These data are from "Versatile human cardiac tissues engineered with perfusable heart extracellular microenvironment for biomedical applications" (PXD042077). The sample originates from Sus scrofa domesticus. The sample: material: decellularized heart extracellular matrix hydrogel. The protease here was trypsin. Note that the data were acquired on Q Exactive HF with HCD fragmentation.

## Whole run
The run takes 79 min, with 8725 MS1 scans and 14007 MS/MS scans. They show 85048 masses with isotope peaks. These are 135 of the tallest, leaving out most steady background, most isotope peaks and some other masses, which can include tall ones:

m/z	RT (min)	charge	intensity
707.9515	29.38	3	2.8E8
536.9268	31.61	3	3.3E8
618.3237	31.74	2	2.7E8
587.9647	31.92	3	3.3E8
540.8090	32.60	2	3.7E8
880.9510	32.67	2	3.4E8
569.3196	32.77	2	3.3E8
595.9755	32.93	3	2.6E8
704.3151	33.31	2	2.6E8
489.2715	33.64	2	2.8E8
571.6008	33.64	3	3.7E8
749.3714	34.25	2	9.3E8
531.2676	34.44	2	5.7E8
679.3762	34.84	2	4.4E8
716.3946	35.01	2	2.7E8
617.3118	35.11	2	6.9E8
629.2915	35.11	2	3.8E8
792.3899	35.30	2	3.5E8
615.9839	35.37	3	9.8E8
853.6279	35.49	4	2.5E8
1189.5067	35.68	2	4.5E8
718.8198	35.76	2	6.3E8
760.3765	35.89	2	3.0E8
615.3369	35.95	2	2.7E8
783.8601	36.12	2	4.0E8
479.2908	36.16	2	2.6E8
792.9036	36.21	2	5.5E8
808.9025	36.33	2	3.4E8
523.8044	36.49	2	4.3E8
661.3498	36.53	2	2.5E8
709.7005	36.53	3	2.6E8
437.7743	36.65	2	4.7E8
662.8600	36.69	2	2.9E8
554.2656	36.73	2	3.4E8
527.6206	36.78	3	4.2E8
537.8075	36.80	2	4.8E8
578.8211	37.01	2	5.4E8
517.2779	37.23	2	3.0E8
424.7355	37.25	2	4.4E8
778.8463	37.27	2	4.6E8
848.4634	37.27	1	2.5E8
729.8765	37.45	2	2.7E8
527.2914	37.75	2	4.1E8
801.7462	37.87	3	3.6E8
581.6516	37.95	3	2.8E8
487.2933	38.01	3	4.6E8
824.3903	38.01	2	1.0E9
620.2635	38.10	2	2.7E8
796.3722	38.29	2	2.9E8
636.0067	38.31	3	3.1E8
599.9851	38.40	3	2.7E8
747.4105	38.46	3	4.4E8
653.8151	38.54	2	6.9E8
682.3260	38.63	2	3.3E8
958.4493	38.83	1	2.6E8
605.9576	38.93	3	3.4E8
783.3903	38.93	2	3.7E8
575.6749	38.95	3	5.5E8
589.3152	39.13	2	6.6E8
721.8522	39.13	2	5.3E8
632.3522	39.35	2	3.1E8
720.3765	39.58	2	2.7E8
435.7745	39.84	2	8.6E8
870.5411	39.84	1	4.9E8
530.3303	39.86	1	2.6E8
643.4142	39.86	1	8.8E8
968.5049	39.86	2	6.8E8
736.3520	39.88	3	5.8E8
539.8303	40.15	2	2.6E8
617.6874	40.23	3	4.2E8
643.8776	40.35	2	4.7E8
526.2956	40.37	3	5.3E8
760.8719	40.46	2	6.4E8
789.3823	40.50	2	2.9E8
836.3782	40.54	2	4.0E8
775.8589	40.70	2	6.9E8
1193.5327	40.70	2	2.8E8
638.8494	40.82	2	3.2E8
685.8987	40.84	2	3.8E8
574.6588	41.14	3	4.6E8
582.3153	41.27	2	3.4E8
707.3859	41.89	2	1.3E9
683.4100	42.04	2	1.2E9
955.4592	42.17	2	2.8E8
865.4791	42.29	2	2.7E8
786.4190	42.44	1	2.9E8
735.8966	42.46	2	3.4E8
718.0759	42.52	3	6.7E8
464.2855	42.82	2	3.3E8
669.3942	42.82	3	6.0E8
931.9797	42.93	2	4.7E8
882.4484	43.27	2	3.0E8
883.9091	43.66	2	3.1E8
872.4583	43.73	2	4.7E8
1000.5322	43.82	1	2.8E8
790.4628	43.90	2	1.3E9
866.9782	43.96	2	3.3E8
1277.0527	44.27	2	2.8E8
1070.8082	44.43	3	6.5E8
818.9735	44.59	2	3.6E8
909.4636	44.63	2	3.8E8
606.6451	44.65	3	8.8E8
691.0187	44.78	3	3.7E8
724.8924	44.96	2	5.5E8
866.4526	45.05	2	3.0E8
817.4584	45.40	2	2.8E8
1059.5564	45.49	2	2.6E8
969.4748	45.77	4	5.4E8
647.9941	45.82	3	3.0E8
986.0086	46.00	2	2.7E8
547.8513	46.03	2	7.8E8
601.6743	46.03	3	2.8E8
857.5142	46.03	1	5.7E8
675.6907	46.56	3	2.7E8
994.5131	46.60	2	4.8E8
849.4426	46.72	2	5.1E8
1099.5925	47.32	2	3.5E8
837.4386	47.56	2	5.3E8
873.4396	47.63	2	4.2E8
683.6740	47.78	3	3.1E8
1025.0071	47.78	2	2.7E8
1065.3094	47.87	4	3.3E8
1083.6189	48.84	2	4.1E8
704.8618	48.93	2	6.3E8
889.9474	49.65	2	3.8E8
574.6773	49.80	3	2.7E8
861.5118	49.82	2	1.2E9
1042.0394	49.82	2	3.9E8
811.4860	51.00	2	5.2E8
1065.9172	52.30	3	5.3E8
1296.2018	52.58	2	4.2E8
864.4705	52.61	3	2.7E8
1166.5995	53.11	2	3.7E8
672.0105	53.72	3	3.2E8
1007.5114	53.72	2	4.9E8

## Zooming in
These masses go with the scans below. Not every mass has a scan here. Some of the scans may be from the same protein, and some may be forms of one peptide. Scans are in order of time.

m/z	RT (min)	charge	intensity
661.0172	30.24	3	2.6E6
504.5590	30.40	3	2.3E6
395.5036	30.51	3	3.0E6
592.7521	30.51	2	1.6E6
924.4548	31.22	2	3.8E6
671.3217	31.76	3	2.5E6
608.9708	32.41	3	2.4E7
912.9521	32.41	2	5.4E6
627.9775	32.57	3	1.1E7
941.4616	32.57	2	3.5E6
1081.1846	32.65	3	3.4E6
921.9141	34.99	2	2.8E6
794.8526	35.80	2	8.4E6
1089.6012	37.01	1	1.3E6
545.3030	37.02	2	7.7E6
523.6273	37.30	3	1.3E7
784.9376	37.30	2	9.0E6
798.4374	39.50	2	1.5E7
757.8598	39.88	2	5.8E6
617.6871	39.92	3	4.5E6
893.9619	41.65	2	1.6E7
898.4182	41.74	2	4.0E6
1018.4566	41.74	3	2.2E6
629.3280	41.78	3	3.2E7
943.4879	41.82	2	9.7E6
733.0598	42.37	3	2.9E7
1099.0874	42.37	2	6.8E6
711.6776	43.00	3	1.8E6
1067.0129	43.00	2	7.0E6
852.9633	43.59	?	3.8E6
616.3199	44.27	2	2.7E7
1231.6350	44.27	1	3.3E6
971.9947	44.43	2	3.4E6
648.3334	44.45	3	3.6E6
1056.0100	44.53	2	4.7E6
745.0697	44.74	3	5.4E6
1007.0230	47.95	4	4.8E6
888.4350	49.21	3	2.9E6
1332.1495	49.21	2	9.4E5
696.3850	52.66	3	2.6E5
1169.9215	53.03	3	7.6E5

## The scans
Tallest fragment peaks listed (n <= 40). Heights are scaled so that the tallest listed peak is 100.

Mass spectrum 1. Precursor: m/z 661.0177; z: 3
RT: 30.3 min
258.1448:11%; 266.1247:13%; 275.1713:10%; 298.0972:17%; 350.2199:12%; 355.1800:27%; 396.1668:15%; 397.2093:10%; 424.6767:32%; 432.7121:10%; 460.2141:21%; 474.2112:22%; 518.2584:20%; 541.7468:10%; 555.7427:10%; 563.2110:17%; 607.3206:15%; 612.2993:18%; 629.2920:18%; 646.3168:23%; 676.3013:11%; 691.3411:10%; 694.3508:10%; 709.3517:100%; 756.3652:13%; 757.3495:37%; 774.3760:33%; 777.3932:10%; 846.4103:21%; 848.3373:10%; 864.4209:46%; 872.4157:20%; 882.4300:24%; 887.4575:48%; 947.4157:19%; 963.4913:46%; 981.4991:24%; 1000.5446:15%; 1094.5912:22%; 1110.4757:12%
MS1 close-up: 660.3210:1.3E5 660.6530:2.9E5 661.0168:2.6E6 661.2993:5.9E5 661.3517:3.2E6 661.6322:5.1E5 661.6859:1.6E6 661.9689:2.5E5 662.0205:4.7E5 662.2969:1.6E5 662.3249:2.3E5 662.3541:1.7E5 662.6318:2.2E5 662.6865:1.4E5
Matched peaks:
- y2 +QK, 275.1713
- y4 +NE, 518.2584
- y5 +Q, 646.3168
- y6 +Q, 774.3760
- y7 +L, 887.4575
- y8 +L, 1000.5446
- b3 +IVH, 350.2199
- b5 +QE, 607.3206
- b6 +S, 694.3508
- b8 +TS, 882.4300
- b9 +V, 981.4991
- b10 +L, 1094.5912
- y2-NH3, 258.1448
- y5-NH3, 629.2920
- y6-H2O, 756.3652
- y6-NH3, 757.3495
- b7-H2O, 777.3932
- b8-H2O, 864.4209
- b8-H2O++, 432.7121
- b9-H2O, 963.4913
- internal HQ, 266.1247
Assignment: IVHQESTSVLLQQNEQK, 0.99

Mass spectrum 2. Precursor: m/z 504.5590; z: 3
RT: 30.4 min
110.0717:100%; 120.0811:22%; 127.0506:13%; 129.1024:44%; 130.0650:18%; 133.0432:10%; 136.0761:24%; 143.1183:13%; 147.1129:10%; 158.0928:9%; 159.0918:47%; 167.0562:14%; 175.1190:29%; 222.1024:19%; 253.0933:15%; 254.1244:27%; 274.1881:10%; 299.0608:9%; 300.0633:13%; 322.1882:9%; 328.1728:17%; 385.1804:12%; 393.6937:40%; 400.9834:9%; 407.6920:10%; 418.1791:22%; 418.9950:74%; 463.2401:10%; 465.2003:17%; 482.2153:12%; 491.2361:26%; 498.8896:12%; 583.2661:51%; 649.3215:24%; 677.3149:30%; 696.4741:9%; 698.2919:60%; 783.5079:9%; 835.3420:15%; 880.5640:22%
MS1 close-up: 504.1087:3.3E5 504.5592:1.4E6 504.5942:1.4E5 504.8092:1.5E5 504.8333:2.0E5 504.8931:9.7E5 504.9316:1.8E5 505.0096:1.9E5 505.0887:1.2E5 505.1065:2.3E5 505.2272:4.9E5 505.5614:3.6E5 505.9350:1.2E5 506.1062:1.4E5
Matched peaks:
- y1 +R, 175.1190
- y2 +F, 322.1882
- y3 +C[+57.0215], 482.2153
- y4 +T, 583.2661
- y5 +D, 698.2919
- y6++ +H, 418.1791
- b2 +[+57.0215]-NR, 328.1728
- b3 +Y, 491.2361
- b4 +W, 677.3149
- b5++ +H, 407.6920
- b6++ +D, 465.2003
- y1-NH3, 158.0928
- a3, 463.2401
- a4, 649.3215
- internal HD, 253.0933
- imm(H), 110.0717
- imm(F), 120.0811
- imm(C(cam)), 133.0432
- imm(Y), 136.0761
- imm(W), 159.0918
Assignment: [+57.0215]-NRYWHDTC[+57.0215]FR, 0.65

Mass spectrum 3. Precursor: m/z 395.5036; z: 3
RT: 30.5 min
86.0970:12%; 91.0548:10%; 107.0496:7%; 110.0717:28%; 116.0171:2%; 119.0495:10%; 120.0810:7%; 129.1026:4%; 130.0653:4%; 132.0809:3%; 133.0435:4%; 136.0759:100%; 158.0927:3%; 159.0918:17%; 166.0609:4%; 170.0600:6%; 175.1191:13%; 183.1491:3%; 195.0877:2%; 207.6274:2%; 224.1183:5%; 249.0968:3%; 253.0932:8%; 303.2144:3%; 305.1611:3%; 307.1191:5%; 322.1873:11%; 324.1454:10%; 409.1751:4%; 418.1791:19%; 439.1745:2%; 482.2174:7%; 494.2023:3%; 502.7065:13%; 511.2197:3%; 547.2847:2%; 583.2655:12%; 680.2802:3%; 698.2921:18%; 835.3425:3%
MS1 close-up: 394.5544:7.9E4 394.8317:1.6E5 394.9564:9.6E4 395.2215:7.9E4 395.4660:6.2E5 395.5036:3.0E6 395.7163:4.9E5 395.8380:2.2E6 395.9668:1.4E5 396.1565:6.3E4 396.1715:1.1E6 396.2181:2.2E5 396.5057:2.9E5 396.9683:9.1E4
Matched peaks:
- y1 +R, 175.1191
- y2 +F, 322.1873
- y3 +C[+57.0215], 482.2174
- y4 +T, 583.2655
- y5 +D, 698.2921
- y6++ +H, 418.1791
- y7++ +W, 511.2197
- y1-NH3, 158.0927
- y2-NH3, 305.1611
- y5-H2O, 680.2802
- y6-H2O++, 409.1751
- y7-NH3++, 502.7065
- internal HD, 253.0932
- internal WH, 324.1454
- internal WHD, 439.1745
- imm(H), 110.0717
- imm(F), 120.0810
- imm(C(cam)), 133.0435
- imm(Y), 136.0759
- imm(W), 159.0918
Assignment: YWHDTC[+57.0215]FR, 0.99

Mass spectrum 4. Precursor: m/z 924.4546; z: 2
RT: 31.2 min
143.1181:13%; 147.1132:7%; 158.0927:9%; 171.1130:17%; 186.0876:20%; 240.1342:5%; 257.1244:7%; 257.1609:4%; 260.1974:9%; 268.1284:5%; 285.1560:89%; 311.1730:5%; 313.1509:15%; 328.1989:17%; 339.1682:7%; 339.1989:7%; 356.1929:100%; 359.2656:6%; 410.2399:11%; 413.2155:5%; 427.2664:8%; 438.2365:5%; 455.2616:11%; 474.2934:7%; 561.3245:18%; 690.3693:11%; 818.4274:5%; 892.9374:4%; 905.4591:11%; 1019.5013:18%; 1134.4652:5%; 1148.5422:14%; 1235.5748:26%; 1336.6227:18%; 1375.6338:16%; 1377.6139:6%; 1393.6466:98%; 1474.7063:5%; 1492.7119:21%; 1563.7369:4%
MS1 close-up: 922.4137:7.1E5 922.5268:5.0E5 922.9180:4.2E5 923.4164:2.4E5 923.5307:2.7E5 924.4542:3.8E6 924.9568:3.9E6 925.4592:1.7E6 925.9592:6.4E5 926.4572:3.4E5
Matched peaks:
- y1 +K, 147.1132
- y2 +I, 260.1974
- y3 +V, 359.2656
- y4 +D, 474.2934
- y5 +S, 561.3245
- y6 +E, 690.3693
- y7 +Q, 818.4274
- y8 +S, 905.4591
- y9 +N, 1019.5013
- y10 +E, 1148.5422
- y11 +S, 1235.5748
- y12 +T, 1336.6227
- y13 +G, 1393.6466
- y14 +V, 1492.7119
- b2 +AV, 171.1130
- b3 +N, 285.1560
- b4 +A, 356.1929
- b5 +V, 455.2616
- y13-H2O, 1375.6338
- y14-H2O, 1474.7063
- b3-NH3, 268.1284
- b4-NH3, 339.1682
- b5-NH3, 438.2365
- a2, 143.1181
- a3, 257.1609
- a4, 328.1989
- a5, 427.2664
- internal NA-CO, 158.0927
- internal NA, 186.0876
Assignment: AVNAVGTSENSQESDVIK, 0.99

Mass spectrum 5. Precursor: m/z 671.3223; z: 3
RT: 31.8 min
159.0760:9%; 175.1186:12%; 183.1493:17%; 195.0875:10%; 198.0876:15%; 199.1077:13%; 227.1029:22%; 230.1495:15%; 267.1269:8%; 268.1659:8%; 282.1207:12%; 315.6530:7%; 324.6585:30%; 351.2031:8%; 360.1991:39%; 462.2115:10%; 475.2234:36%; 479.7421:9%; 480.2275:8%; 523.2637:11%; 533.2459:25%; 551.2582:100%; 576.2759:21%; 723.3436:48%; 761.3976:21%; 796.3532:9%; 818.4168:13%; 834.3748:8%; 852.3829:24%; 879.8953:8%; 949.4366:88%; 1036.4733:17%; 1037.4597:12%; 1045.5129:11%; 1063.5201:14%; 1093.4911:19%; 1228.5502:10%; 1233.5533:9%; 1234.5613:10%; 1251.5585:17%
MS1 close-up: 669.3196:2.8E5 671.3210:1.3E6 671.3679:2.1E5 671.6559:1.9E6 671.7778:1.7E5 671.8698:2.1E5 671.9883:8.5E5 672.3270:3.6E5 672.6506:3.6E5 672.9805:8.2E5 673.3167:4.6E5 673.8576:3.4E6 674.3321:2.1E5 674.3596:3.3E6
Matched peaks:
- y1 +R, 175.1186
- y3 +QG, 360.1991
- y4 +D, 475.2234
- y5 +T, 576.2759
- y6 +F, 723.3436
- y7 +E, 852.3829
- y8 +P, 949.4366
- y9 +S, 1036.4733
- y10 +G, 1093.4911
- y12 +GT, 1251.5585
- b2 +HG, 195.0875
- b3 +S, 282.1207
- b5 +PT, 480.2275
- b6 +A, 551.2582
- b7++ +P, 324.6585
- b8 +I, 761.3976
- b9 +G, 818.4168
- b12 +TGS, 1063.5201
- y7-H2O, 834.3748
- y12-H2O, 1233.5533
- b5-H2O, 462.2115
- b6-H2O, 533.2459
- b6-H2O++, 267.1269
- b7-H2O++, 315.6530
- b11-H2O++, 479.7421
- b12-H2O, 1045.5129
- b12-H2O++, 523.2637
- internal GT, 159.0760
- internal PT, 199.1077
- internal PE, 227.1029
- internal PIG, 268.1659
- y12-H2O iso1, 1234.5613
Assignment: HGSPTAPIGTGSPEFTDQGR, 0.99

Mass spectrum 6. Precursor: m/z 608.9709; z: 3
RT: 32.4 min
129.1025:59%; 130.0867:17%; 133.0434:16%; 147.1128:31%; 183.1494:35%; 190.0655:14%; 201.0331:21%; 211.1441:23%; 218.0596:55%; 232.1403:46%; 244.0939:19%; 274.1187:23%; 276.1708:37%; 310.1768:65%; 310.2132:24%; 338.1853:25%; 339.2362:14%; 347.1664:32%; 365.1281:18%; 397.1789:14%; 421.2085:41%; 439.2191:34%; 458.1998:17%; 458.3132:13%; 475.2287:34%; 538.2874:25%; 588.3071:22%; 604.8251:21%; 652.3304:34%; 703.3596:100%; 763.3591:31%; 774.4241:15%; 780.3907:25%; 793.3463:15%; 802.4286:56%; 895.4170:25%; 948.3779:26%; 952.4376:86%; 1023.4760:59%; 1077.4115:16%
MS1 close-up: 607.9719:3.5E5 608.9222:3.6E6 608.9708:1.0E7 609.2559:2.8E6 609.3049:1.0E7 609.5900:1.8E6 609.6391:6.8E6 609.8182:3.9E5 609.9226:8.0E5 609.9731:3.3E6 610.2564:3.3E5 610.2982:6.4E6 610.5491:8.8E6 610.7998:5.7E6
Matched peaks:
- y1 +K, 147.1128
- y2 +Y, 310.1768
- y3 +E, 439.2191
- y4 +V, 538.2874
- y5 +N, 652.3304
- y6 +Q, 780.3907
- y7 +D, 895.4170
- y8 +G, 952.4376
- y9 +A, 1023.4760
- b2 +GC[+57.0215], 218.0596
- b3 +F, 365.1281
- b6 +KPI, 703.3596
- b7 +V, 802.4286
- y1-H2O, 129.1025
- y1-NH3, 130.0867
- y3-H2O, 421.2085
- y6-NH3, 763.3591
- a2, 190.0655
- internal PI-CO, 183.1494
- internal PI, 211.1441
- internal DQ, 244.0939
- internal FK, 276.1708
- internal PIV, 310.2132
- imm(C(cam)), 133.0434
Assignment: GC[+57.0215]FKPIVAGDQNVEYK, 0.99

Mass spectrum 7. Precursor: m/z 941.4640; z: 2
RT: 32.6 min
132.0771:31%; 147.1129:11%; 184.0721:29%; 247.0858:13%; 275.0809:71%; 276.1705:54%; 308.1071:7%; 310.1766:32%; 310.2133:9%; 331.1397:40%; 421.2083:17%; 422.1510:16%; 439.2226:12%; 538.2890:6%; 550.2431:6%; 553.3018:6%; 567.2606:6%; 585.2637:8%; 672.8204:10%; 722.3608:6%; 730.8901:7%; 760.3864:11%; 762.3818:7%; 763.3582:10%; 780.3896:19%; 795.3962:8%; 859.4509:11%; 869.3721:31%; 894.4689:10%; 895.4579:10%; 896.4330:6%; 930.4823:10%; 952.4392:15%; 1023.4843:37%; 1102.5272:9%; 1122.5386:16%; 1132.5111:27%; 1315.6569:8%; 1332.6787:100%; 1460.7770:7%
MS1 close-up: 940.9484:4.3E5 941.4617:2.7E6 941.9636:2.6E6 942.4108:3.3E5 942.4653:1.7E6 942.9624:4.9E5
Compared with scan 6, this peptide measures about 57.02 Da heavier. Shared peaks include that scan's y1, y2, y3, y4, y6, y8 and y9. Moved by the same mass: scan 6's b2 to 275.0809, b3 to 422.1510, b6 to 760.3864, b7 to 859.4509.
Matched peaks:
- y1 +K, 147.1129
- y2 +Y, 310.1766
- y3 +E, 439.2226
- y4 +V, 538.2890
- y6 +QN, 780.3896
- y8 +GD, 952.4392
- y9 +A, 1023.4843
- y10 +V, 1122.5386
- y12 +PI, 1332.6787
- y13 +K, 1460.7770
- y13++, 730.8901
- b2 +[+57.0215]-GC[+57.0215], 275.0809
- b3 +F, 422.1510
- b4 +K, 550.2431
- b6 +PI, 760.3864
- b7 +V, 859.4509
- b8 +A, 930.4823
- b10 +GD, 1102.5272
- b12++ +QN, 672.8204
- b13++ +V, 722.3608
- y3-H2O, 421.2083
- y6-H2O, 762.3818
- y6-NH3, 763.3582
- y12-NH3, 1315.6569
- a2, 247.0858
- internal FK, 276.1705
- internal C[+57.0215]F, 308.1071
- internal PIV, 310.2133
- internal PIVAGD, 553.3018
Assignment: [+57.0215]-GC[+57.0215]FKPIVAGDQNVEYK, 0.85

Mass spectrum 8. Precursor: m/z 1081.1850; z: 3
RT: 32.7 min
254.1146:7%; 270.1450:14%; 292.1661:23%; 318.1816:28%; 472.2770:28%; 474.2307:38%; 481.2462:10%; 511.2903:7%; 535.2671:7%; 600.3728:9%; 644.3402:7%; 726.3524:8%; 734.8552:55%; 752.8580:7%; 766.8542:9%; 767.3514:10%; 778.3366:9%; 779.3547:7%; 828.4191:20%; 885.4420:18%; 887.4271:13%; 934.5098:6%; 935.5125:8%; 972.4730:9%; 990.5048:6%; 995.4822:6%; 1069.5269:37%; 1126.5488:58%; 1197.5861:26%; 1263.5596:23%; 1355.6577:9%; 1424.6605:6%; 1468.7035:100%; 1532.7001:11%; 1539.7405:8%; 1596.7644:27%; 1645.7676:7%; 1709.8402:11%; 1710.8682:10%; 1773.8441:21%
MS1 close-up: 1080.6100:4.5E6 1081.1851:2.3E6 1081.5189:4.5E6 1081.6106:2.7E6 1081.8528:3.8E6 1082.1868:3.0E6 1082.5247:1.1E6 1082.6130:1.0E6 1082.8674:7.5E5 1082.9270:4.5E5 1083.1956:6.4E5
Matched peaks: no assignments
Assignment: unassigned

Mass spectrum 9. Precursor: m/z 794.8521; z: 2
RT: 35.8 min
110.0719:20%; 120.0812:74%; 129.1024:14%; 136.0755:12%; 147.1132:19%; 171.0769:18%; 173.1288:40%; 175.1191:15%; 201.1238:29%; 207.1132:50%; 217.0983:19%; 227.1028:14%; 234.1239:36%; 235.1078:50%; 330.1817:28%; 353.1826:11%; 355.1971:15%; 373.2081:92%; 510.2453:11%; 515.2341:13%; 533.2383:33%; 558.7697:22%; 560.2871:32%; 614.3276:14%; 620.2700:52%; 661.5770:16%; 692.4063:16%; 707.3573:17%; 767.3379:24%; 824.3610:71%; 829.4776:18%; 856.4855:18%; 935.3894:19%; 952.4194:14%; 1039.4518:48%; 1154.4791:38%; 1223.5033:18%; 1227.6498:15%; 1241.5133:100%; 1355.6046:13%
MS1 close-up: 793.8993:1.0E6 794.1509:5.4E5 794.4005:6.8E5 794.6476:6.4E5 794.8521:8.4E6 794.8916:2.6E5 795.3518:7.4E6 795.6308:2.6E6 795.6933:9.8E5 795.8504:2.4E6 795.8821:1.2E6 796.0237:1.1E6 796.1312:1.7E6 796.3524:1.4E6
Matched peaks:
- y1 +K, 147.1132
- y3 +PE, 373.2081
- y4 +C[+57.0215], 533.2383
- y5 +S, 620.2700
- y6 +F, 767.3379
- y7 +G, 824.3610
- y8 +Q, 952.4194
- y9 +S, 1039.4518
- y10 +D, 1154.4791
- y11 +S, 1241.5133
- b2 +FS, 235.1078
- y1-H2O, 129.1024
- y3-H2O, 355.1971
- y8-NH3, 935.3894
- y11-H2O, 1223.5033
- b2-H2O, 217.0983
- b3-H2O, 330.1817
- a2, 207.1132
- internal SI-CO, 173.1288
- internal SI, 201.1238
- internal PE, 227.1028
- imm(F), 120.0812
Assignment: FSISDSQGFSC[+57.0215]PEK, 0.99

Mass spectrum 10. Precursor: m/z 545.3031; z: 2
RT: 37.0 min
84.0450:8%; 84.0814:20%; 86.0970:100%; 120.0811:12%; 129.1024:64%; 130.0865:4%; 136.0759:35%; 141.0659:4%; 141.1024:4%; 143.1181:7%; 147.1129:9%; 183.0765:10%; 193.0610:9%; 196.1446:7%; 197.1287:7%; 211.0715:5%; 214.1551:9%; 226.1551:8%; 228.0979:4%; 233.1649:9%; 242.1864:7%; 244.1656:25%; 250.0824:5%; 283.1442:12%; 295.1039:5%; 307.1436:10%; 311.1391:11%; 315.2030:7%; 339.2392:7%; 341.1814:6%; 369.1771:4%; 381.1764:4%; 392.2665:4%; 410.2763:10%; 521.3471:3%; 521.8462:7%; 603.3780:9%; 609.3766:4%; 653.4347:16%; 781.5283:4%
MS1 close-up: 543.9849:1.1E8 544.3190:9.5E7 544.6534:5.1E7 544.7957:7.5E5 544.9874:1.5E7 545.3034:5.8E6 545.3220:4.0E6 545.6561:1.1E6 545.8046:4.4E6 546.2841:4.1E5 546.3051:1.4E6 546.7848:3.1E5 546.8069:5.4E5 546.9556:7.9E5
Matched peaks:
- y1 +K, 147.1129
- y2 +C[+57.0215], 307.1436
- y1-H2O, 129.1024
- y1-NH3, 130.0865
- a2, 214.1551
- imm(Q-NH3), 84.0450
- imm(K-NH3), 84.0814
- imm(L/I), 86.0970
Assignment: QILDLTVC[+57.0215]K, 0.90

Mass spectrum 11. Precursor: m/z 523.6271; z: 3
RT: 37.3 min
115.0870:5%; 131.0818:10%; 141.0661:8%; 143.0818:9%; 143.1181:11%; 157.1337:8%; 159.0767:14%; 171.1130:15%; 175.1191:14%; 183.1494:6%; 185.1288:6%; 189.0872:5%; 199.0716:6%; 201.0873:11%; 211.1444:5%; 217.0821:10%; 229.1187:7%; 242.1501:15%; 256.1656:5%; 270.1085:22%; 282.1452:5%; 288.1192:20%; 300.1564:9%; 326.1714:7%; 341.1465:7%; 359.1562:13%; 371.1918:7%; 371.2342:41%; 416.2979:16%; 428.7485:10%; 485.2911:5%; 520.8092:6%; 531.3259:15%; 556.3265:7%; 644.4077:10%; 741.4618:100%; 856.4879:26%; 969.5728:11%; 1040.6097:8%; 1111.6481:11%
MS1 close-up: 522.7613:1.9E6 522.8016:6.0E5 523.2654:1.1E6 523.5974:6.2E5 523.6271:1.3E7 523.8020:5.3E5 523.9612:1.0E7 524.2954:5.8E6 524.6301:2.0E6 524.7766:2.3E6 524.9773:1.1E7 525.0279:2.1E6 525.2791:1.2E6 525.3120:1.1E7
Matched peaks:
- y1 +R, 175.1191
- y3 +LK, 416.2979
- y4 +D, 531.3259
- y5 +L, 644.4077
- y6 +P, 741.4618
- y6++, 371.2342
- y7 +D, 856.4879
- y7++, 428.7485
- y8 +L, 969.5728
- y8++, 485.2911
- y9 +A, 1040.6097
- y9++, 520.8092
- y10 +A, 1111.6481
- y10++, 556.3265
- b2 +AS, 159.0767
- b3 +E, 288.1192
- b4 +A, 359.1562
- b2-H2O, 141.0661
- b3-H2O, 270.1085
- b4-H2O, 341.1465
- a2, 131.0818
- internal AA-CO, 115.0870
- internal AA, 143.0818
- internal AV-CO, 143.1181
- internal AL-CO, 157.1337
- internal AV, 171.1130
- internal PL-CO, 183.1494
- internal AL, 185.1288
- internal SE-CO, 189.0872
- internal SE-H2O, 199.0716
- internal EA, 201.0873
- internal PL, 211.1444
- internal SE, 217.0821
- internal LD, 229.1187
- internal AVA, 242.1501
- internal AAL, 256.1656
- internal EAV-H2O, 282.1452
- internal EAV, 300.1564
- internal LDP, 326.1714
- internal EAVA, 371.1918
Assignment: ASEAVAALDPLDLKR, 0.99

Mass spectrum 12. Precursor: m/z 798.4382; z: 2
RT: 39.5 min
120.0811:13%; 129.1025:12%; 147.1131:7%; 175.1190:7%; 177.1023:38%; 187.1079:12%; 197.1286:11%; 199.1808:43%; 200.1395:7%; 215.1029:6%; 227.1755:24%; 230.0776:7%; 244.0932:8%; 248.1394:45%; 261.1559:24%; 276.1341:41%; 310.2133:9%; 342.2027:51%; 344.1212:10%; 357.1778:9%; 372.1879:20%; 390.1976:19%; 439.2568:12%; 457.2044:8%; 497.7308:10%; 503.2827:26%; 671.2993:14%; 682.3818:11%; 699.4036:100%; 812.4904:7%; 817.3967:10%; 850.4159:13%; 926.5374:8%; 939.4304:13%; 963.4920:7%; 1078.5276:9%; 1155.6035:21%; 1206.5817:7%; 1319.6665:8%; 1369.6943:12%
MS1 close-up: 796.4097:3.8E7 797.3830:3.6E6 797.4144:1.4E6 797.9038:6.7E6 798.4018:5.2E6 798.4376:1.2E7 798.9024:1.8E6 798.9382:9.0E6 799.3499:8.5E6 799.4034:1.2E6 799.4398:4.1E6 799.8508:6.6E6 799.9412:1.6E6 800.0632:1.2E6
Matched peaks:
- y1 +K, 147.1131
- y2 +N, 261.1559
- y3 +E, 390.1976
- y4 +I, 503.2827
- y6 +PV, 699.4036
- y7 +I, 812.4904
- y8 +N, 926.5374
- y10 +ND, 1155.6035
- y12 +DV, 1369.6943
- b2 +IL, 227.1755
- b3 +D, 342.2027
- y1-H2O, 129.1025
- y3-H2O, 372.1879
- y6-NH3, 682.3818
- a2, 199.1808
- internal DV-CO, 187.1079
- internal PV, 197.1286
- internal DV, 215.1029
- internal ND, 230.0776
- internal EN, 244.0932
- internal IPV, 310.2133
- internal NDN, 344.1212
- internal IEN, 357.1778
- internal PVIE, 439.2568
- internal NDNI, 457.2044
Assignment: ILDVNDNIPVIENK, 0.99

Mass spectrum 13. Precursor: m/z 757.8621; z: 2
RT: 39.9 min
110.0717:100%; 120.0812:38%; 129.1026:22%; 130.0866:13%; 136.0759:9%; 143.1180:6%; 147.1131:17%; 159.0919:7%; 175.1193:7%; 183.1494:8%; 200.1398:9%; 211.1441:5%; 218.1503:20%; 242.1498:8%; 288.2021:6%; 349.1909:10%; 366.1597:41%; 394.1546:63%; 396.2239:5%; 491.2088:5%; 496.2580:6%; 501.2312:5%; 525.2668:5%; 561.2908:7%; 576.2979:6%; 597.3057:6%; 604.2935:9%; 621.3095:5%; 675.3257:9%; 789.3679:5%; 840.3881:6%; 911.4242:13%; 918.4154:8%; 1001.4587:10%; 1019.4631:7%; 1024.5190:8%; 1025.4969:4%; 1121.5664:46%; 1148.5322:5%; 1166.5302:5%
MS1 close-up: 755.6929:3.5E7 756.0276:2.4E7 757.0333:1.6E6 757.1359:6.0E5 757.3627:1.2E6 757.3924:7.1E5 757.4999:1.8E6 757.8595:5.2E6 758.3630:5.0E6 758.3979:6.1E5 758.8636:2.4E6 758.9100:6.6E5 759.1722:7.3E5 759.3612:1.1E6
Matched peaks:
- y1 +K, 147.1131
- y2 +A, 218.1503
- y3 +M, 349.1909
- y4 +F, 496.2580
- y5 +T, 597.3057
- y7 +NE, 840.3881
- y8 +A, 911.4242
- y9 +L, 1024.5190
- y10 +P, 1121.5664
- y10++, 561.2908
- b3 +C[+39.9949]LH, 394.1546
- b4 +P, 491.2088
- b5 +L, 604.2935
- b6 +A, 675.3257
- b7 +N, 789.3679
- b8 +E, 918.4154
- b9 +T, 1019.4631
- b10 +F, 1166.5302
- y1-H2O, 129.1026
- y1-NH3, 130.0866
- y2-H2O, 200.1398
- y11-NH3++, 621.3095
- b9-H2O, 1001.4587
- b9-H2O++, 501.2312
- b10-H2O, 1148.5322
- a3, 366.1597
- a5, 576.2979
- internal PL-CO, 183.1494
- internal PL, 211.1441
- internal PLAN, 396.2239
- internal PLANE, 525.2668
- imm(H), 110.0717
- imm(F), 120.0812
Assignment: C[+39.9949]LHPLANETFMAK, 0.70

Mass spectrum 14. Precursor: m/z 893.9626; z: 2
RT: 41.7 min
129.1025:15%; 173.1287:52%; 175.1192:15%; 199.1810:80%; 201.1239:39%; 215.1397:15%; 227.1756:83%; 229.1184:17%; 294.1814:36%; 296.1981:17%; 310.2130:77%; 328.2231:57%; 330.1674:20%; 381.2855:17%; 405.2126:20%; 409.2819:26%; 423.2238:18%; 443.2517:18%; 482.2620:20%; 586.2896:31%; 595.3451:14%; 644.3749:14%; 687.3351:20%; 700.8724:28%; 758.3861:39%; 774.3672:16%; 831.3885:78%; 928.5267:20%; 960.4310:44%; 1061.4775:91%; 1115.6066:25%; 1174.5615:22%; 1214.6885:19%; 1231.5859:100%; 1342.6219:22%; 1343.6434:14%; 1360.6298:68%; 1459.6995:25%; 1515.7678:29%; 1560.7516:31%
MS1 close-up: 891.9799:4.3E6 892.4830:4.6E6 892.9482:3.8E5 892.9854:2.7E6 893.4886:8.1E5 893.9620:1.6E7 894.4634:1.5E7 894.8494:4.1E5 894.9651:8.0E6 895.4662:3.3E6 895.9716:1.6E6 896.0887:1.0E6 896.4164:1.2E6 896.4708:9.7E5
Matched peaks:
- y2 +FK, 294.1814
- y3 +E, 423.2238
- y4 +Y, 586.2896
- y5 +T, 687.3351
- y6 +S, 774.3672
- y7 +G, 831.3885
- y8 +E, 960.4310
- y9 +T, 1061.4775
- y10 +L, 1174.5615
- y11 +G, 1231.5859
- y12 +E, 1360.6298
- y13 +V, 1459.6995
- y14 +T, 1560.7516
- b2 +IL, 227.1756
- b3 +T, 328.2231
- y1-H2O, 129.1025
- y3-H2O, 405.2126
- y12-H2O, 1342.6219
- b3-H2O, 310.2130
- b4-H2O, 409.2819
- b6-H2O, 595.3451
- a2, 199.1810
- internal TV-CO, 173.1287
- internal TV, 201.1239
- internal LT, 215.1397
- internal VE, 229.1184
- internal TVE, 330.1674
- internal LTVE, 443.2517
Assignment: ILTVEGLTEGSTYEFK, 0.99

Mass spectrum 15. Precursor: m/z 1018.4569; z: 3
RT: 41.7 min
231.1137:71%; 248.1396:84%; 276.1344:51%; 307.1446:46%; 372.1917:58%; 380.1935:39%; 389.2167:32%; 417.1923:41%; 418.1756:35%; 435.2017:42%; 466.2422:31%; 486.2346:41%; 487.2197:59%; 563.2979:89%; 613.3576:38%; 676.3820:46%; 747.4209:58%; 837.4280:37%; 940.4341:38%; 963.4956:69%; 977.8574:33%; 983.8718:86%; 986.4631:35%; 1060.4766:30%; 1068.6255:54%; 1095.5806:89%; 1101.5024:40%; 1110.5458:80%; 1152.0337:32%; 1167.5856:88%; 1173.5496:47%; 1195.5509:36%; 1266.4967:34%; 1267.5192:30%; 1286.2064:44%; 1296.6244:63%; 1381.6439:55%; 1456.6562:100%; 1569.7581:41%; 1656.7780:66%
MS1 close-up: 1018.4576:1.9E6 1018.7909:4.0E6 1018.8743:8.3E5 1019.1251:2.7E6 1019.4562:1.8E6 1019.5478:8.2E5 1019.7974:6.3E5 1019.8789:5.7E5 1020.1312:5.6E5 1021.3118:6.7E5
Matched peaks:
- y2 +C[+57.0215]K, 307.1446
- y3 +Q, 435.2017
- y4 +K, 563.2979
- y5 +L, 676.3820
- y6 +A, 747.4209
- y8 +SE, 963.4956
- y10 +GF, 1167.5856
- y11 +E, 1296.6244
- y12 +C[+57.0215], 1456.6562
- y13 +L, 1569.7581
- y14 +S, 1656.7780
- y17++ +SDL, 986.4631
- y19++ +TQ[+0.9840], 1101.5024
- y20++ +T, 1152.0337
- y21++ +S, 1195.5509
- b2 +QF, 276.1344
- b3 +L, 389.2167
- y3-H2O, 417.1923
- y3-NH3, 418.1756
- b3-NH3, 372.1917
- b4-H2O, 486.2346
- b4-NH3, 487.2197
- b11-H2O, 1266.4967
- a2, 248.1396
Assignment: QFLDC[+57.0215]STTQ[+0.9840]SDLSLC[+57.0215]EGFSEALKQC[+57.0215]K, 0.95

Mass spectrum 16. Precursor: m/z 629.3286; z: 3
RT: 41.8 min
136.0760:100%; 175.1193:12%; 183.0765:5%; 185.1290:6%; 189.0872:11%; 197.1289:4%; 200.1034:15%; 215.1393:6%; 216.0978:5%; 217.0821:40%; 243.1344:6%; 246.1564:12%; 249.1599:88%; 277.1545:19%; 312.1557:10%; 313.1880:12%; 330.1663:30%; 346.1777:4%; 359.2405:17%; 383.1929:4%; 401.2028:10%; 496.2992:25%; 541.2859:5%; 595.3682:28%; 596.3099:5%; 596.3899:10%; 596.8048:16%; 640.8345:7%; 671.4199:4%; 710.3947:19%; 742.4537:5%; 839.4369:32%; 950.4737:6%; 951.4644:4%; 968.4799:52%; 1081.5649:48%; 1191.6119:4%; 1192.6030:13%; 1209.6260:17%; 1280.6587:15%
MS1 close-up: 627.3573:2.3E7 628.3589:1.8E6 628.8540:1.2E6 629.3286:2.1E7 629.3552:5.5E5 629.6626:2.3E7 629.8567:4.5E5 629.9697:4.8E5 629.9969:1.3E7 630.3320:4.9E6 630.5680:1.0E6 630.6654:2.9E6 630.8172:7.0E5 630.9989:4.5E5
Matched peaks:
- y1 +R, 175.1193
- y2 +A, 246.1564
- y3 +L, 359.2405
- y4 +H, 496.2992
- y5 +V, 595.3682
- y6 +D, 710.3947
- y7 +E, 839.4369
- y8 +E, 968.4799
- y9 +L, 1081.5649
- y9++, 541.2859
- y10 +Q, 1209.6260
- y11 +A, 1280.6587
- y11++, 640.8345
- b2 +YL, 277.1545
- y8-H2O, 950.4737
- y10-H2O, 1191.6119
- y10-NH3, 1192.6030
- y10-H2O++, 596.3099
- y10-NH3++, 596.8048
- b3-H2O, 346.1777
- a2, 249.1599
- internal LA, 185.1290
- internal SE-CO, 189.0872
- internal AQ, 200.1034
- internal EL-CO, 215.1393
- internal SE, 217.0821
- internal EL, 243.1344
- internal LSE-H2O, 312.1557
- internal LAQ, 313.1880
- internal LSE, 330.1663
- internal SELA, 401.2028
- imm(Y), 136.0760
Assignment: YLSELAQLEEDVHLAR, 0.99

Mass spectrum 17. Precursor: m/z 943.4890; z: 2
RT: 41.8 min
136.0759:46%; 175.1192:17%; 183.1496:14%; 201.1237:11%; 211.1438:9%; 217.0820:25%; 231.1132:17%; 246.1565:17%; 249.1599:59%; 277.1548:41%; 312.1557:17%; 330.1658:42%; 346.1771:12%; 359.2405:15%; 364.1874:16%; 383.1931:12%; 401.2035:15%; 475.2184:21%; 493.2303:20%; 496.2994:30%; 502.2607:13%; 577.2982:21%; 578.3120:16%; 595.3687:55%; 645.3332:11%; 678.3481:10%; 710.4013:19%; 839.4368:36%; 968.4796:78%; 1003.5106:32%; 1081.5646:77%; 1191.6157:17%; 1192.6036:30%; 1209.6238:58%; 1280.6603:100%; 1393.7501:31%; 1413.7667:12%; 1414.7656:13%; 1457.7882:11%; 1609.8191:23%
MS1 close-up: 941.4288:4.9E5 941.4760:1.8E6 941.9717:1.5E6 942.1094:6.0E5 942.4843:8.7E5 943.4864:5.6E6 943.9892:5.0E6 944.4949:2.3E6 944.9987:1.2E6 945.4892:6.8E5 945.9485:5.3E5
Same neutral mass as scan 16, at another charge and at about the same time. Recurring here: scan 16's y4, y5, y6, y7, y8, y9, y10 and y11.
Matched peaks:
- y1 +R, 175.1192
- y2 +A, 246.1565
- y3 +L, 359.2405
- y4 +H, 496.2994
- y5 +V, 595.3687
- y6 +D, 710.4013
- y7 +E, 839.4368
- y8 +E, 968.4796
- y9 +L, 1081.5646
- y10 +Q, 1209.6238
- y11 +A, 1280.6603
- y12 +L, 1393.7501
- y14 +SE, 1609.8191
- b2 +YL, 277.1548
- b3 +S, 364.1874
- b4 +E, 493.2303
- y10-H2O, 1191.6157
- y10-NH3, 1192.6036
- b3-H2O, 346.1771
- b4-H2O, 475.2184
- a2, 249.1599
- internal LS, 201.1237
- internal SE, 217.0820
- internal LSE-H2O, 312.1557
- internal LSE, 330.1658
- internal SELA, 401.2035
- imm(Y), 136.0759
Assignment: YLSELAQLEEDVHLAR, 0.99

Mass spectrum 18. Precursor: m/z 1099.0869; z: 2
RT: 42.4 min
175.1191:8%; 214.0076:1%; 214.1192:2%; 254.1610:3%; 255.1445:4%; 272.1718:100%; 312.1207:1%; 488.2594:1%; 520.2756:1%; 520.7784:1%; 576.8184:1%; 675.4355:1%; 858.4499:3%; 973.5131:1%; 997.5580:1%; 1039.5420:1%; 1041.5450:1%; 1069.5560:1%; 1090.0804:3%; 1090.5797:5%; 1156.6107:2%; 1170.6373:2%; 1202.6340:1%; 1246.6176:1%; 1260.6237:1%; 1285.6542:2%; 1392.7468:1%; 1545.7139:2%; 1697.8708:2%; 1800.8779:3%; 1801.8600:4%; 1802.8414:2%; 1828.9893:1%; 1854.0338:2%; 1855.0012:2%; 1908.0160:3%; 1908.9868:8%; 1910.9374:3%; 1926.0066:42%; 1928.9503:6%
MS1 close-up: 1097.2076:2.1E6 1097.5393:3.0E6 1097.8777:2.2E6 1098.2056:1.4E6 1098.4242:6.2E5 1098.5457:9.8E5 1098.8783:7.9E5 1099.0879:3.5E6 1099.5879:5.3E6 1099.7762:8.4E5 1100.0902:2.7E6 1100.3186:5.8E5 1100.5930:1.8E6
Matched peaks:
- y1 +R, 175.1191
- y2 +P, 272.1718
- b2 +RP, 254.1610
- b10, 1156.6107
- b11 +E, 1285.6542
- b15, 1697.8708
- b17 +LD, 1926.0066
- y2-NH3, 255.1445
- b17-NH3, 1908.9868
- p-H2O++, 1090.0804
- p-NH3++, 1090.5797
Assignment: RPFTQNLGLEELGIELDPR, 0.90

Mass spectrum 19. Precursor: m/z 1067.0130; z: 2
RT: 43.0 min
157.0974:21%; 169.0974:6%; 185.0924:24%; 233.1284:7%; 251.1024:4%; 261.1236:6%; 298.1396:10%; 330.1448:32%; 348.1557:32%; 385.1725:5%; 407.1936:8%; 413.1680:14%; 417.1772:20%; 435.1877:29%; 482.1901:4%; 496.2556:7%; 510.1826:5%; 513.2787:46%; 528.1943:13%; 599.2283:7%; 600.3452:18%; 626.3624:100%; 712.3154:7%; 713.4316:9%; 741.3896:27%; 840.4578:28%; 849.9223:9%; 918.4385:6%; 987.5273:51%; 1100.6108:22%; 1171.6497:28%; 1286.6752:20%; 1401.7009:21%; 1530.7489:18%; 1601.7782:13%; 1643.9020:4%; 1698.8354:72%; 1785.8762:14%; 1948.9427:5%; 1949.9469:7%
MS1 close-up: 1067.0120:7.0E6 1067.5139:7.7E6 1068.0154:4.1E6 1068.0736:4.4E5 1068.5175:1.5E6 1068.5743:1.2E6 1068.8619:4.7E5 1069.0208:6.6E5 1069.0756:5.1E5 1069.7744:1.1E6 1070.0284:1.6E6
Matched peaks:
- y5, 513.2787
- y6 +L, 626.3624
- y7 +D, 741.3896
- y8 +V, 840.4578
- y9 +F, 987.5273
- y10 +L, 1100.6108
- y11 +A, 1171.6497
- y12 +D, 1286.6752
- y13 +D, 1401.7009
- y14 +E, 1530.7489
- y15 +A, 1601.7782
- y16 +P, 1698.8354
- y16++, 849.9223
- y17 +S, 1785.8762
- y18 +Y, 1948.9427
- b2 +SP, 185.0924
- b3 +Y, 348.1557
- b4 +S, 435.1877
- y5-NH3, 496.2556
- b3-H2O, 330.1448
- b4-H2O, 417.1772
- a2, 157.0974
- a4, 407.1936
- internal PA, 169.0974
- internal PY-CO, 233.1284
- internal YS, 251.1024
- internal PY, 261.1236
- internal PAE, 298.1396
- internal SPAE, 385.1725
- internal PAED, 413.1680
- internal PAEDD, 528.1943
- internal PAEDDA, 599.2283
- y18 iso1, 1949.9469
Assignment: SPYSPAEDDALFVDLPSGPR, 0.99

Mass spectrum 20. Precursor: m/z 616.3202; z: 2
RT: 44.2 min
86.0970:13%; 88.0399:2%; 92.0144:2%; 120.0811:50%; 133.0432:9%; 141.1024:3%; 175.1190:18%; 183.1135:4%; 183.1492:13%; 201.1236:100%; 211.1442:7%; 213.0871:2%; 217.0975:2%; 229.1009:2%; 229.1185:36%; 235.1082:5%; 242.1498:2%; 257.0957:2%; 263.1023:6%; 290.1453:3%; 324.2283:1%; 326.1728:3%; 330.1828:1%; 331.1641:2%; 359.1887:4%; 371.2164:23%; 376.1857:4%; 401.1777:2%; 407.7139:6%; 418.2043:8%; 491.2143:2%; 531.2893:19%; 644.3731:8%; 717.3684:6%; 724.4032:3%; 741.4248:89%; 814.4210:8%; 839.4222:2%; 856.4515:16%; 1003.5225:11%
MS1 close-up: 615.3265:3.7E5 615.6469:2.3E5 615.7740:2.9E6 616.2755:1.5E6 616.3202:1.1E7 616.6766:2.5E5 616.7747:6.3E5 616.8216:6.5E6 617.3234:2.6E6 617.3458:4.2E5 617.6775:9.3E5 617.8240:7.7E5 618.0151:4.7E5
Matched peaks:
- y1 +R, 175.1190
- y2 +D, 290.1453
- y3 +Q, 418.2043
- y4 +I, 531.2893
- y5 +I, 644.3731
- y6 +P, 741.4248
- y6++, 371.2164
- y7 +D, 856.4515
- y8 +F, 1003.5225
- b2 +DL, 229.1185
- b3 +F, 376.1857
- b4 +D, 491.2143
- y3-NH3, 401.1777
- y6-NH3, 724.4032
- y7-NH3, 839.4222
- a1, 88.0399
- a2, 201.1236
- internal PI-CO, 183.1492
- internal PI, 211.1442
- internal DP, 213.0871
- internal FD-CO, 235.1082
- internal IQ, 242.1498
- internal FD, 263.1023
- internal PII, 324.2283
- internal DPI, 326.1728
- imm(L/I), 86.0970
- imm(F), 120.0811
Assignment: DLFDPIIQDR, 0.99

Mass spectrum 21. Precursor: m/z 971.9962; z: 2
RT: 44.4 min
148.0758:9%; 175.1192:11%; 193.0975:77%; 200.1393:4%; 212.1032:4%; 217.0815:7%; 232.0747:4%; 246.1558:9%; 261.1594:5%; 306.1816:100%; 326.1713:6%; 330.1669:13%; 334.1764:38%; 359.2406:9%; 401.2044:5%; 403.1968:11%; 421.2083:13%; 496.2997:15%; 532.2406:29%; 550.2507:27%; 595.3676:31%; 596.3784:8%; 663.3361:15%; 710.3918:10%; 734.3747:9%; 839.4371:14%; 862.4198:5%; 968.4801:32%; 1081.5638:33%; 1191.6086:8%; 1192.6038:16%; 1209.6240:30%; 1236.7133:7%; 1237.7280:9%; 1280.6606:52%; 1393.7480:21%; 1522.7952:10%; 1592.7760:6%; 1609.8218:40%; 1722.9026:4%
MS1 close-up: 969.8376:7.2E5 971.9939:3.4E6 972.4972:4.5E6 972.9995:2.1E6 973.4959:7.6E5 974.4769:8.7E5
Against scan 16, this peptide measures about 57.01 Da heavier. Recurring here: that scan's y4, y5, y6, y7, y8, y9, y10 and y11. Shifted by that mass: scan 16's b2 to 334.1764.
Matched peaks:
- y1 +R, 175.1192
- y2 +A, 246.1558
- y3 +L, 359.2406
- y4 +H, 496.2997
- y5 +V, 595.3676
- y6 +D, 710.3918
- y7 +E, 839.4371
- y8 +E, 968.4801
- y9 +L, 1081.5638
- y10 +Q, 1209.6240
- y11 +A, 1280.6606
- y12 +L, 1393.7480
- y13 +E, 1522.7952
- y14 +S, 1609.8218
- y15 +L, 1722.9026
- b2 +[+57.0215]-YL, 334.1764
- b3 +S, 421.2083
- b4 +E, 550.2507
- b5 +L, 663.3361
- b6 +A, 734.3747
- y10-H2O, 1191.6086
- y10-NH3, 1192.6038
- b3-H2O, 403.1968
- b4-H2O, 532.2406
- a1, 193.0975
- a2, 306.1816
- internal SE, 217.0815
- internal LSE, 330.1669
- internal SELA, 401.2044
Assignment: [+57.0215]-YLSELAQLEEDVHLAR, 0.85

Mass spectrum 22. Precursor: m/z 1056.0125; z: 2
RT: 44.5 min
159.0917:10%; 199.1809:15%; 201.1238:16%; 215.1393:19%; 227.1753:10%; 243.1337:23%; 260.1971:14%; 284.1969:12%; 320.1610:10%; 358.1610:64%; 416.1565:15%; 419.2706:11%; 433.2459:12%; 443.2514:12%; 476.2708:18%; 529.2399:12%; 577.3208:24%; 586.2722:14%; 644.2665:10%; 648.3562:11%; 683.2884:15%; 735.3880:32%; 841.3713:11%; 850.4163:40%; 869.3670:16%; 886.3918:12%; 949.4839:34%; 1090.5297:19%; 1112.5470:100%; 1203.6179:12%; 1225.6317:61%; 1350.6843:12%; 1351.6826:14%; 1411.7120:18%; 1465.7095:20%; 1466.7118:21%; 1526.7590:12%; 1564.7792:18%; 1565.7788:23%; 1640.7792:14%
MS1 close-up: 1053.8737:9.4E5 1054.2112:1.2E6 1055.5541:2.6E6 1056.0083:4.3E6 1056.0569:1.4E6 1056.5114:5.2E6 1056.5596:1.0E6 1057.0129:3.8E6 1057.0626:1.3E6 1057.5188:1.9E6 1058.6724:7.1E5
Matched peaks:
- y2 +IK, 260.1971
- y4 +SE, 476.2708
- y5 +T, 577.3208
- y6 +A, 648.3562
- y7 +S, 735.3880
- y8 +D, 850.4163
- y9 +V, 949.4839
- y10 +Y, 1112.5470
- y11 +I, 1225.6317
- y12 +W, 1411.7120
- y14 +DN, 1640.7792
- b2 +LE, 243.1337
- b3 +D, 358.1610
- b5 +ID, 586.2722
- b7 +NW, 886.3918
- b6-NH3, 683.2884
- b7-NH3, 869.3670
- a2, 215.1393
- internal DNW, 416.1565
- internal IDNW, 529.2399
- imm(W), 159.0917
Assignment: LEDIDNWIYVDSATSEIK, 0.99
Likely co-fragmented peptide: IIGYVVDFLTEENKWQR, charge 2, m/z 1055.55; its peaks: b2 227.1753, b3 284.1969, y8 1090.5297, y9 1203.6179, y10 1350.6843, y11 1465.7095, y12 1564.7792

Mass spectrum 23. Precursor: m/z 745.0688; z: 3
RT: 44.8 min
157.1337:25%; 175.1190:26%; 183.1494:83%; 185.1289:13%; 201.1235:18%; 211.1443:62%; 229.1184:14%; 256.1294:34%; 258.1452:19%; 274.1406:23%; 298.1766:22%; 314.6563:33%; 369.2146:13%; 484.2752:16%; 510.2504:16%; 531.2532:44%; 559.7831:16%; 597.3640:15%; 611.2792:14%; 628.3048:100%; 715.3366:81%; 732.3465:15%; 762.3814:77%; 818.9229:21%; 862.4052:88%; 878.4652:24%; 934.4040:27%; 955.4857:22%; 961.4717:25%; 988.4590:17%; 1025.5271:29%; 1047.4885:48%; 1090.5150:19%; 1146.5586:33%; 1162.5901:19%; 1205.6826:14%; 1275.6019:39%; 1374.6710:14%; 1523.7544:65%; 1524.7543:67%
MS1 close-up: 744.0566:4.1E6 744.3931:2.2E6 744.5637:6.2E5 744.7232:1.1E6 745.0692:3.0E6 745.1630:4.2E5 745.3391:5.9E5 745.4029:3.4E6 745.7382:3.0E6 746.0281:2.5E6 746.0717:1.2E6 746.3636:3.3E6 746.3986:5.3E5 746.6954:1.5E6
Matched peaks:
- y7, 878.4652
- y8 +F, 1025.5271
- y9 +H, 1162.5901
- y12 +PYT, 1523.7544
- y12++, 762.3814
- y13++ +I, 818.9229
- y16++ +SSV, 955.4857
- b2 +LP, 211.1443
- b6, 597.3640
- y2-H2O, 258.1452
- a2, 183.1494
- internal SSV-H2O, 256.1294
- internal SSV, 274.1406
- internal PLS, 298.1766
- internal PLSSV, 484.2752
- y12 iso1, 1524.7543
Assignment: LPLSSVIPYTHFDVQFLEK, 0.90

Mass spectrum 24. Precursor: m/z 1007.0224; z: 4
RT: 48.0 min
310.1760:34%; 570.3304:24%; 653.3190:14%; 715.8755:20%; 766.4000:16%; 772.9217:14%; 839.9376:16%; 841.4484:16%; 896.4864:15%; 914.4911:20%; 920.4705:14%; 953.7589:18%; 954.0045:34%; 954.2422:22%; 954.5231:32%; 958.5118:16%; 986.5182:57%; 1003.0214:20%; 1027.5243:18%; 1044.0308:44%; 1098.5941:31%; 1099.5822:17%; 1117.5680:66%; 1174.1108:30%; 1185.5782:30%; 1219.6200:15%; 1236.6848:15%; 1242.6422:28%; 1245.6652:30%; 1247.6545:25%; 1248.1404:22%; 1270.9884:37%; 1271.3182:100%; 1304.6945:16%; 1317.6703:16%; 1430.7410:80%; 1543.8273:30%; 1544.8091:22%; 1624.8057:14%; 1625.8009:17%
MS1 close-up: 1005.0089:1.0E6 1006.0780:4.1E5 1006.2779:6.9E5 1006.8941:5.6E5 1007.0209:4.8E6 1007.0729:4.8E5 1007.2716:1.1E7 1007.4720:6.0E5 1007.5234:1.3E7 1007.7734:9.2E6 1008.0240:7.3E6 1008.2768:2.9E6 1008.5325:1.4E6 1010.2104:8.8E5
Matched peaks: no assignments
Assignment: no peptide assigned

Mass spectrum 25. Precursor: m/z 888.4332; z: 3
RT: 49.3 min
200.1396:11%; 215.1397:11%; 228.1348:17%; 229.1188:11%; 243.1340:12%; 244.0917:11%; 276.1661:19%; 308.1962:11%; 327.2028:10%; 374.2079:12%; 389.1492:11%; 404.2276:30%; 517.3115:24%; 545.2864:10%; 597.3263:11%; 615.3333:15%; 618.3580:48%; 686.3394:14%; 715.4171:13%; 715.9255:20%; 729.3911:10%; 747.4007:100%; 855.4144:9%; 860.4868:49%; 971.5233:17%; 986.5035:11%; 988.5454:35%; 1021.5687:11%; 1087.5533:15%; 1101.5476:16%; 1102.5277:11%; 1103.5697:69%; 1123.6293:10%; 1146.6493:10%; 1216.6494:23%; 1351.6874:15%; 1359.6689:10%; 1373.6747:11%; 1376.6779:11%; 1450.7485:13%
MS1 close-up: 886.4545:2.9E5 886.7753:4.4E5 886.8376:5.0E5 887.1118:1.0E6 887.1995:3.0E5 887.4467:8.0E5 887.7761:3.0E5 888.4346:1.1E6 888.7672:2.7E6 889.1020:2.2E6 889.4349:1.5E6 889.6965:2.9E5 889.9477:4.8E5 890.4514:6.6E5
Matched peaks:
- y2 +TR, 276.1661
- y3 +Q, 404.2276
- y4 +L, 517.3115
- y5 +T, 618.3580
- y6 +E, 747.4007
- y6++, 374.2079
- y7 +L, 860.4868
- y8 +Q, 988.5454
- y9 +D, 1103.5697
- y10 +L, 1216.6494
- y11 +C[+57.0215], 1376.6779
- b6, 615.3333
- b9 +EEL, 986.5035
- b10 +D, 1101.5476
- y6-H2O, 729.3911
- y8-NH3, 971.5233
- y11-NH3, 1359.6689
- b6-H2O, 597.3263
- b8-H2O, 855.4144
- internal TL, 215.1397
- internal LD, 229.1188
- internal LE, 243.1340
- internal DQ, 244.0917
- internal C[+57.0215]LD, 389.1492
Assignment: LASETLEELDWC[+57.0215]LDQLETLQTR, 0.99

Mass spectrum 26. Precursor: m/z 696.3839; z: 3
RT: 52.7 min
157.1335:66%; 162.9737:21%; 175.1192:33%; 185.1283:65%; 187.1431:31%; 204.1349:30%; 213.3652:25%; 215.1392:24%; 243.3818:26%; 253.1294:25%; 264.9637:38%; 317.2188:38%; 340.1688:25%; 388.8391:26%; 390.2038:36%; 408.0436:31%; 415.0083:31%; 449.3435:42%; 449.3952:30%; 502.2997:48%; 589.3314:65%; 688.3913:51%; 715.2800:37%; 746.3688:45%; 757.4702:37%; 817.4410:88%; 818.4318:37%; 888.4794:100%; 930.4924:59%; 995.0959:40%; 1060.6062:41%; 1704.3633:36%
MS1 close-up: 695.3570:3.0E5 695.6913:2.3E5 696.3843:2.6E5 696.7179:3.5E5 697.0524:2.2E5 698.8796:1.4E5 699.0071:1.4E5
Matched peaks:
- y2 +GK, 204.1349
- y3 +L, 317.2188
- y5 +GQ, 502.2997
- y6 +S, 589.3314
- y8 +EV, 817.4410
- y9 +A, 888.4794
- b2 +AL, 185.1283
- b7, 746.3688
- b9 +LA, 930.4924
- a2, 157.1335
Assignment: ALVFGEELAVAVAEVSGQLGK, 0.99

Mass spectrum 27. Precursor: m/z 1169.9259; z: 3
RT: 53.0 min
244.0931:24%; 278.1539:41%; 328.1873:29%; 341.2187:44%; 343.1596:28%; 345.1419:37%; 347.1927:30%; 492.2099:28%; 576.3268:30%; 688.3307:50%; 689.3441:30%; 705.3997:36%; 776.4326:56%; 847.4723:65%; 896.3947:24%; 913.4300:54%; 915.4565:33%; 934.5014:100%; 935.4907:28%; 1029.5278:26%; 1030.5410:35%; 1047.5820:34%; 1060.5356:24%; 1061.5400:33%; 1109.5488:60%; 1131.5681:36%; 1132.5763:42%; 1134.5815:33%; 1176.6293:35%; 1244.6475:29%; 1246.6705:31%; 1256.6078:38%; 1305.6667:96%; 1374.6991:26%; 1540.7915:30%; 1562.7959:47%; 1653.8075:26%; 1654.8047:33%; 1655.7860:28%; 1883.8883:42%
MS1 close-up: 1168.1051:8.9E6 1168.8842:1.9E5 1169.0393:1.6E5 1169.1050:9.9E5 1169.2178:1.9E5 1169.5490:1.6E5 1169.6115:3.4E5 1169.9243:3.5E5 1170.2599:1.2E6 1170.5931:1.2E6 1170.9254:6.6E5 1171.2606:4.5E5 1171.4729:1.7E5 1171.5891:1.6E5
Matched peaks:
- y2 +MK, 278.1539
- y6, 705.3997
- y7 +A, 776.4326
- y8 +A, 847.4723
- y9 +S, 934.5014
- y10 +L, 1047.5820
- y11 +E, 1176.6293
- y12 +E, 1305.6667
- y15 +GSI, 1562.7959
- b3 +VLD, 328.1873
- b8, 913.4300
- b10 +PV, 1109.5488
- b11 +F, 1256.6078
- b8-NH3, 896.3947
- internal NE, 244.0931
- internal DIN, 343.1596
- internal TQD, 345.1419
- internal FTQD, 492.2099
- internal PVFTQD, 688.3307
Assignment: VLDINDNEPVFTQDVFVGSIEELSAANTLVMK, 0.90

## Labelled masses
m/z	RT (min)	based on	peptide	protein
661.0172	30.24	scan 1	IVHQESTSVLLQQNEQK	Cadherin domain-containing protein (A0A8D0QMC6)
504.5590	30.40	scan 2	[+57.0215]-NRYWHDTC[+57.0215]FR (uncertain)	FHL1, if the peptide is right
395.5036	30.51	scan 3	YWHDTC[+57.0215]FR	FHL1
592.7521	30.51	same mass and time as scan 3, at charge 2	YWHDTC[+57.0215]FR	FHL1
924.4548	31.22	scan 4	AVNAVGTSENSQESDVIK	MYOM2
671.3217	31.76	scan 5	HGSPTAPIGTGSPEFTDQGR	PLEKHA7
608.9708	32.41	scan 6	GC[+57.0215]FKPIVAGDQNVEYK	FHL1
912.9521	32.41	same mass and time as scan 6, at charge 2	GC[+57.0215]FKPIVAGDQNVEYK	FHL1
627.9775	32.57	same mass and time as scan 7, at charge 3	[+57.0215]-GC[+57.0215]FKPIVAGDQNVEYK	FHL1
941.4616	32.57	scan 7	[+57.0215]-GC[+57.0215]FKPIVAGDQNVEYK	FHL1
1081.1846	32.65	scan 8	unknown	-
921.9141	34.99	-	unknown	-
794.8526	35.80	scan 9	FSISDSQGFSC[+57.0215]PEK	Cadherin domain-containing protein (A0A8D0QMC6)
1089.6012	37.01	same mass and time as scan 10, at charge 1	QILDLTVC[+57.0215]K	Cadherin domain-containing protein (A0A8D0QMC6)
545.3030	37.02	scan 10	QILDLTVC[+57.0215]K	Cadherin domain-containing protein (A0A8D0QMC6)
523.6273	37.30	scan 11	ASEAVAALDPLDLKR	MYOM2
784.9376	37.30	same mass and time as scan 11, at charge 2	ASEAVAALDPLDLKR	MYOM2
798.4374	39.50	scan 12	ILDVNDNIPVIENK	Cadherin domain-containing protein (A0A8D0QMC6)
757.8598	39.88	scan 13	C[+39.9949]LHPLANETFMAK (uncertain)	FHL1, if the peptide is right
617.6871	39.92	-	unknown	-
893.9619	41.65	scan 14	ILTVEGLTEGSTYEFK	MYOM2
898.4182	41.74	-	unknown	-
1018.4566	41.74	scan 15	QFLDC[+57.0215]STTQ[+0.9840]SDLSLC[+57.0215]EGFSEALKQC[+57.0215]K	CHCHD10
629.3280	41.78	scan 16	YLSELAQLEEDVHLAR	MYOM2
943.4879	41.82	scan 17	YLSELAQLEEDVHLAR	MYOM2
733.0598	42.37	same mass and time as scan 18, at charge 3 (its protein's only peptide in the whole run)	RPFTQNLGLEELGIELDPR	DLD (rests on one peptide)
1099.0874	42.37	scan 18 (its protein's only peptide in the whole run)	RPFTQNLGLEELGIELDPR	DLD (rests on one peptide)
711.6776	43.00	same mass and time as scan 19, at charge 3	SPYSPAEDDALFVDLPSGPR	PLEKHA7
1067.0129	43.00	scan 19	SPYSPAEDDALFVDLPSGPR	PLEKHA7
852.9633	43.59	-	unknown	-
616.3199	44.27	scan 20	DLFDPIIQDR	CKM
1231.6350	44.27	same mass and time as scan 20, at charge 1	DLFDPIIQDR	CKM
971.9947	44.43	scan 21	[+57.0215]-YLSELAQLEEDVHLAR	MYOM2
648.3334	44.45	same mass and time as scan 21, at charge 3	[+57.0215]-YLSELAQLEEDVHLAR	MYOM2
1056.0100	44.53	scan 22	LEDIDNWIYVDSATSEIK	Cadherin domain-containing protein (A0A8D0QMC6)
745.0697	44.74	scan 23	LPLSSVIPYTHFDVQFLEK	MYOM2
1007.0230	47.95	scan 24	unknown	-
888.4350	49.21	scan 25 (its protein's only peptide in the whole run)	LASETLEELDWC[+57.0215]LDQLETLQTR	PDE4D (rests on one peptide)
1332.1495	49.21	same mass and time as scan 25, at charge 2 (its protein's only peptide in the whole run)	LASETLEELDWC[+57.0215]LDQLETLQTR	PDE4D (rests on one peptide)
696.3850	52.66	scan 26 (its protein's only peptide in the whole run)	ALVFGEELAVAVAEVSGQLGK	Arachidonate--CoA ligase (A0A8D1UR84) (rests on one peptide)
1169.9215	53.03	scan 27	VLDINDNEPVFTQDVFVGSIEELSAANTLVMK	Cadherin domain-containing protein (A0A8D0QMC6)

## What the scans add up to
- Scans 1, 9, 10, 12, 22 and 27: 6 peptides of Cadherin domain-containing protein (A0A8D0QMC6). These scans cover residues 155-186, 268-281, 437-454, 552-568 and 576-598 of its 1127 residues.
- Scans 3, 6 and 7: 2 peptides of Four and a half LIM domains protein 1 (FHL1, A0A8D1I0D6). These scans cover residues 187-194 and 230-245 of its 450 residues. Scans 2 and 13 may belong here too.
- Scans 4, 11, 14, 16, 17, 21 and 23: 5 peptides of Myomesin 2 (MYOM2, A0A8D1E6J6). These scans cover residues 118-133, 287-305, 493-507, 708-725 and 791-806 of its 1484 residues.
- Scans 5 and 19: 2 peptides of Pleckstrin homology domain-containing family A member 7 (PLEKHA7, A0A8D1ETR1). These scans cover residues 408-427 and 579-598 of its 1342 residues.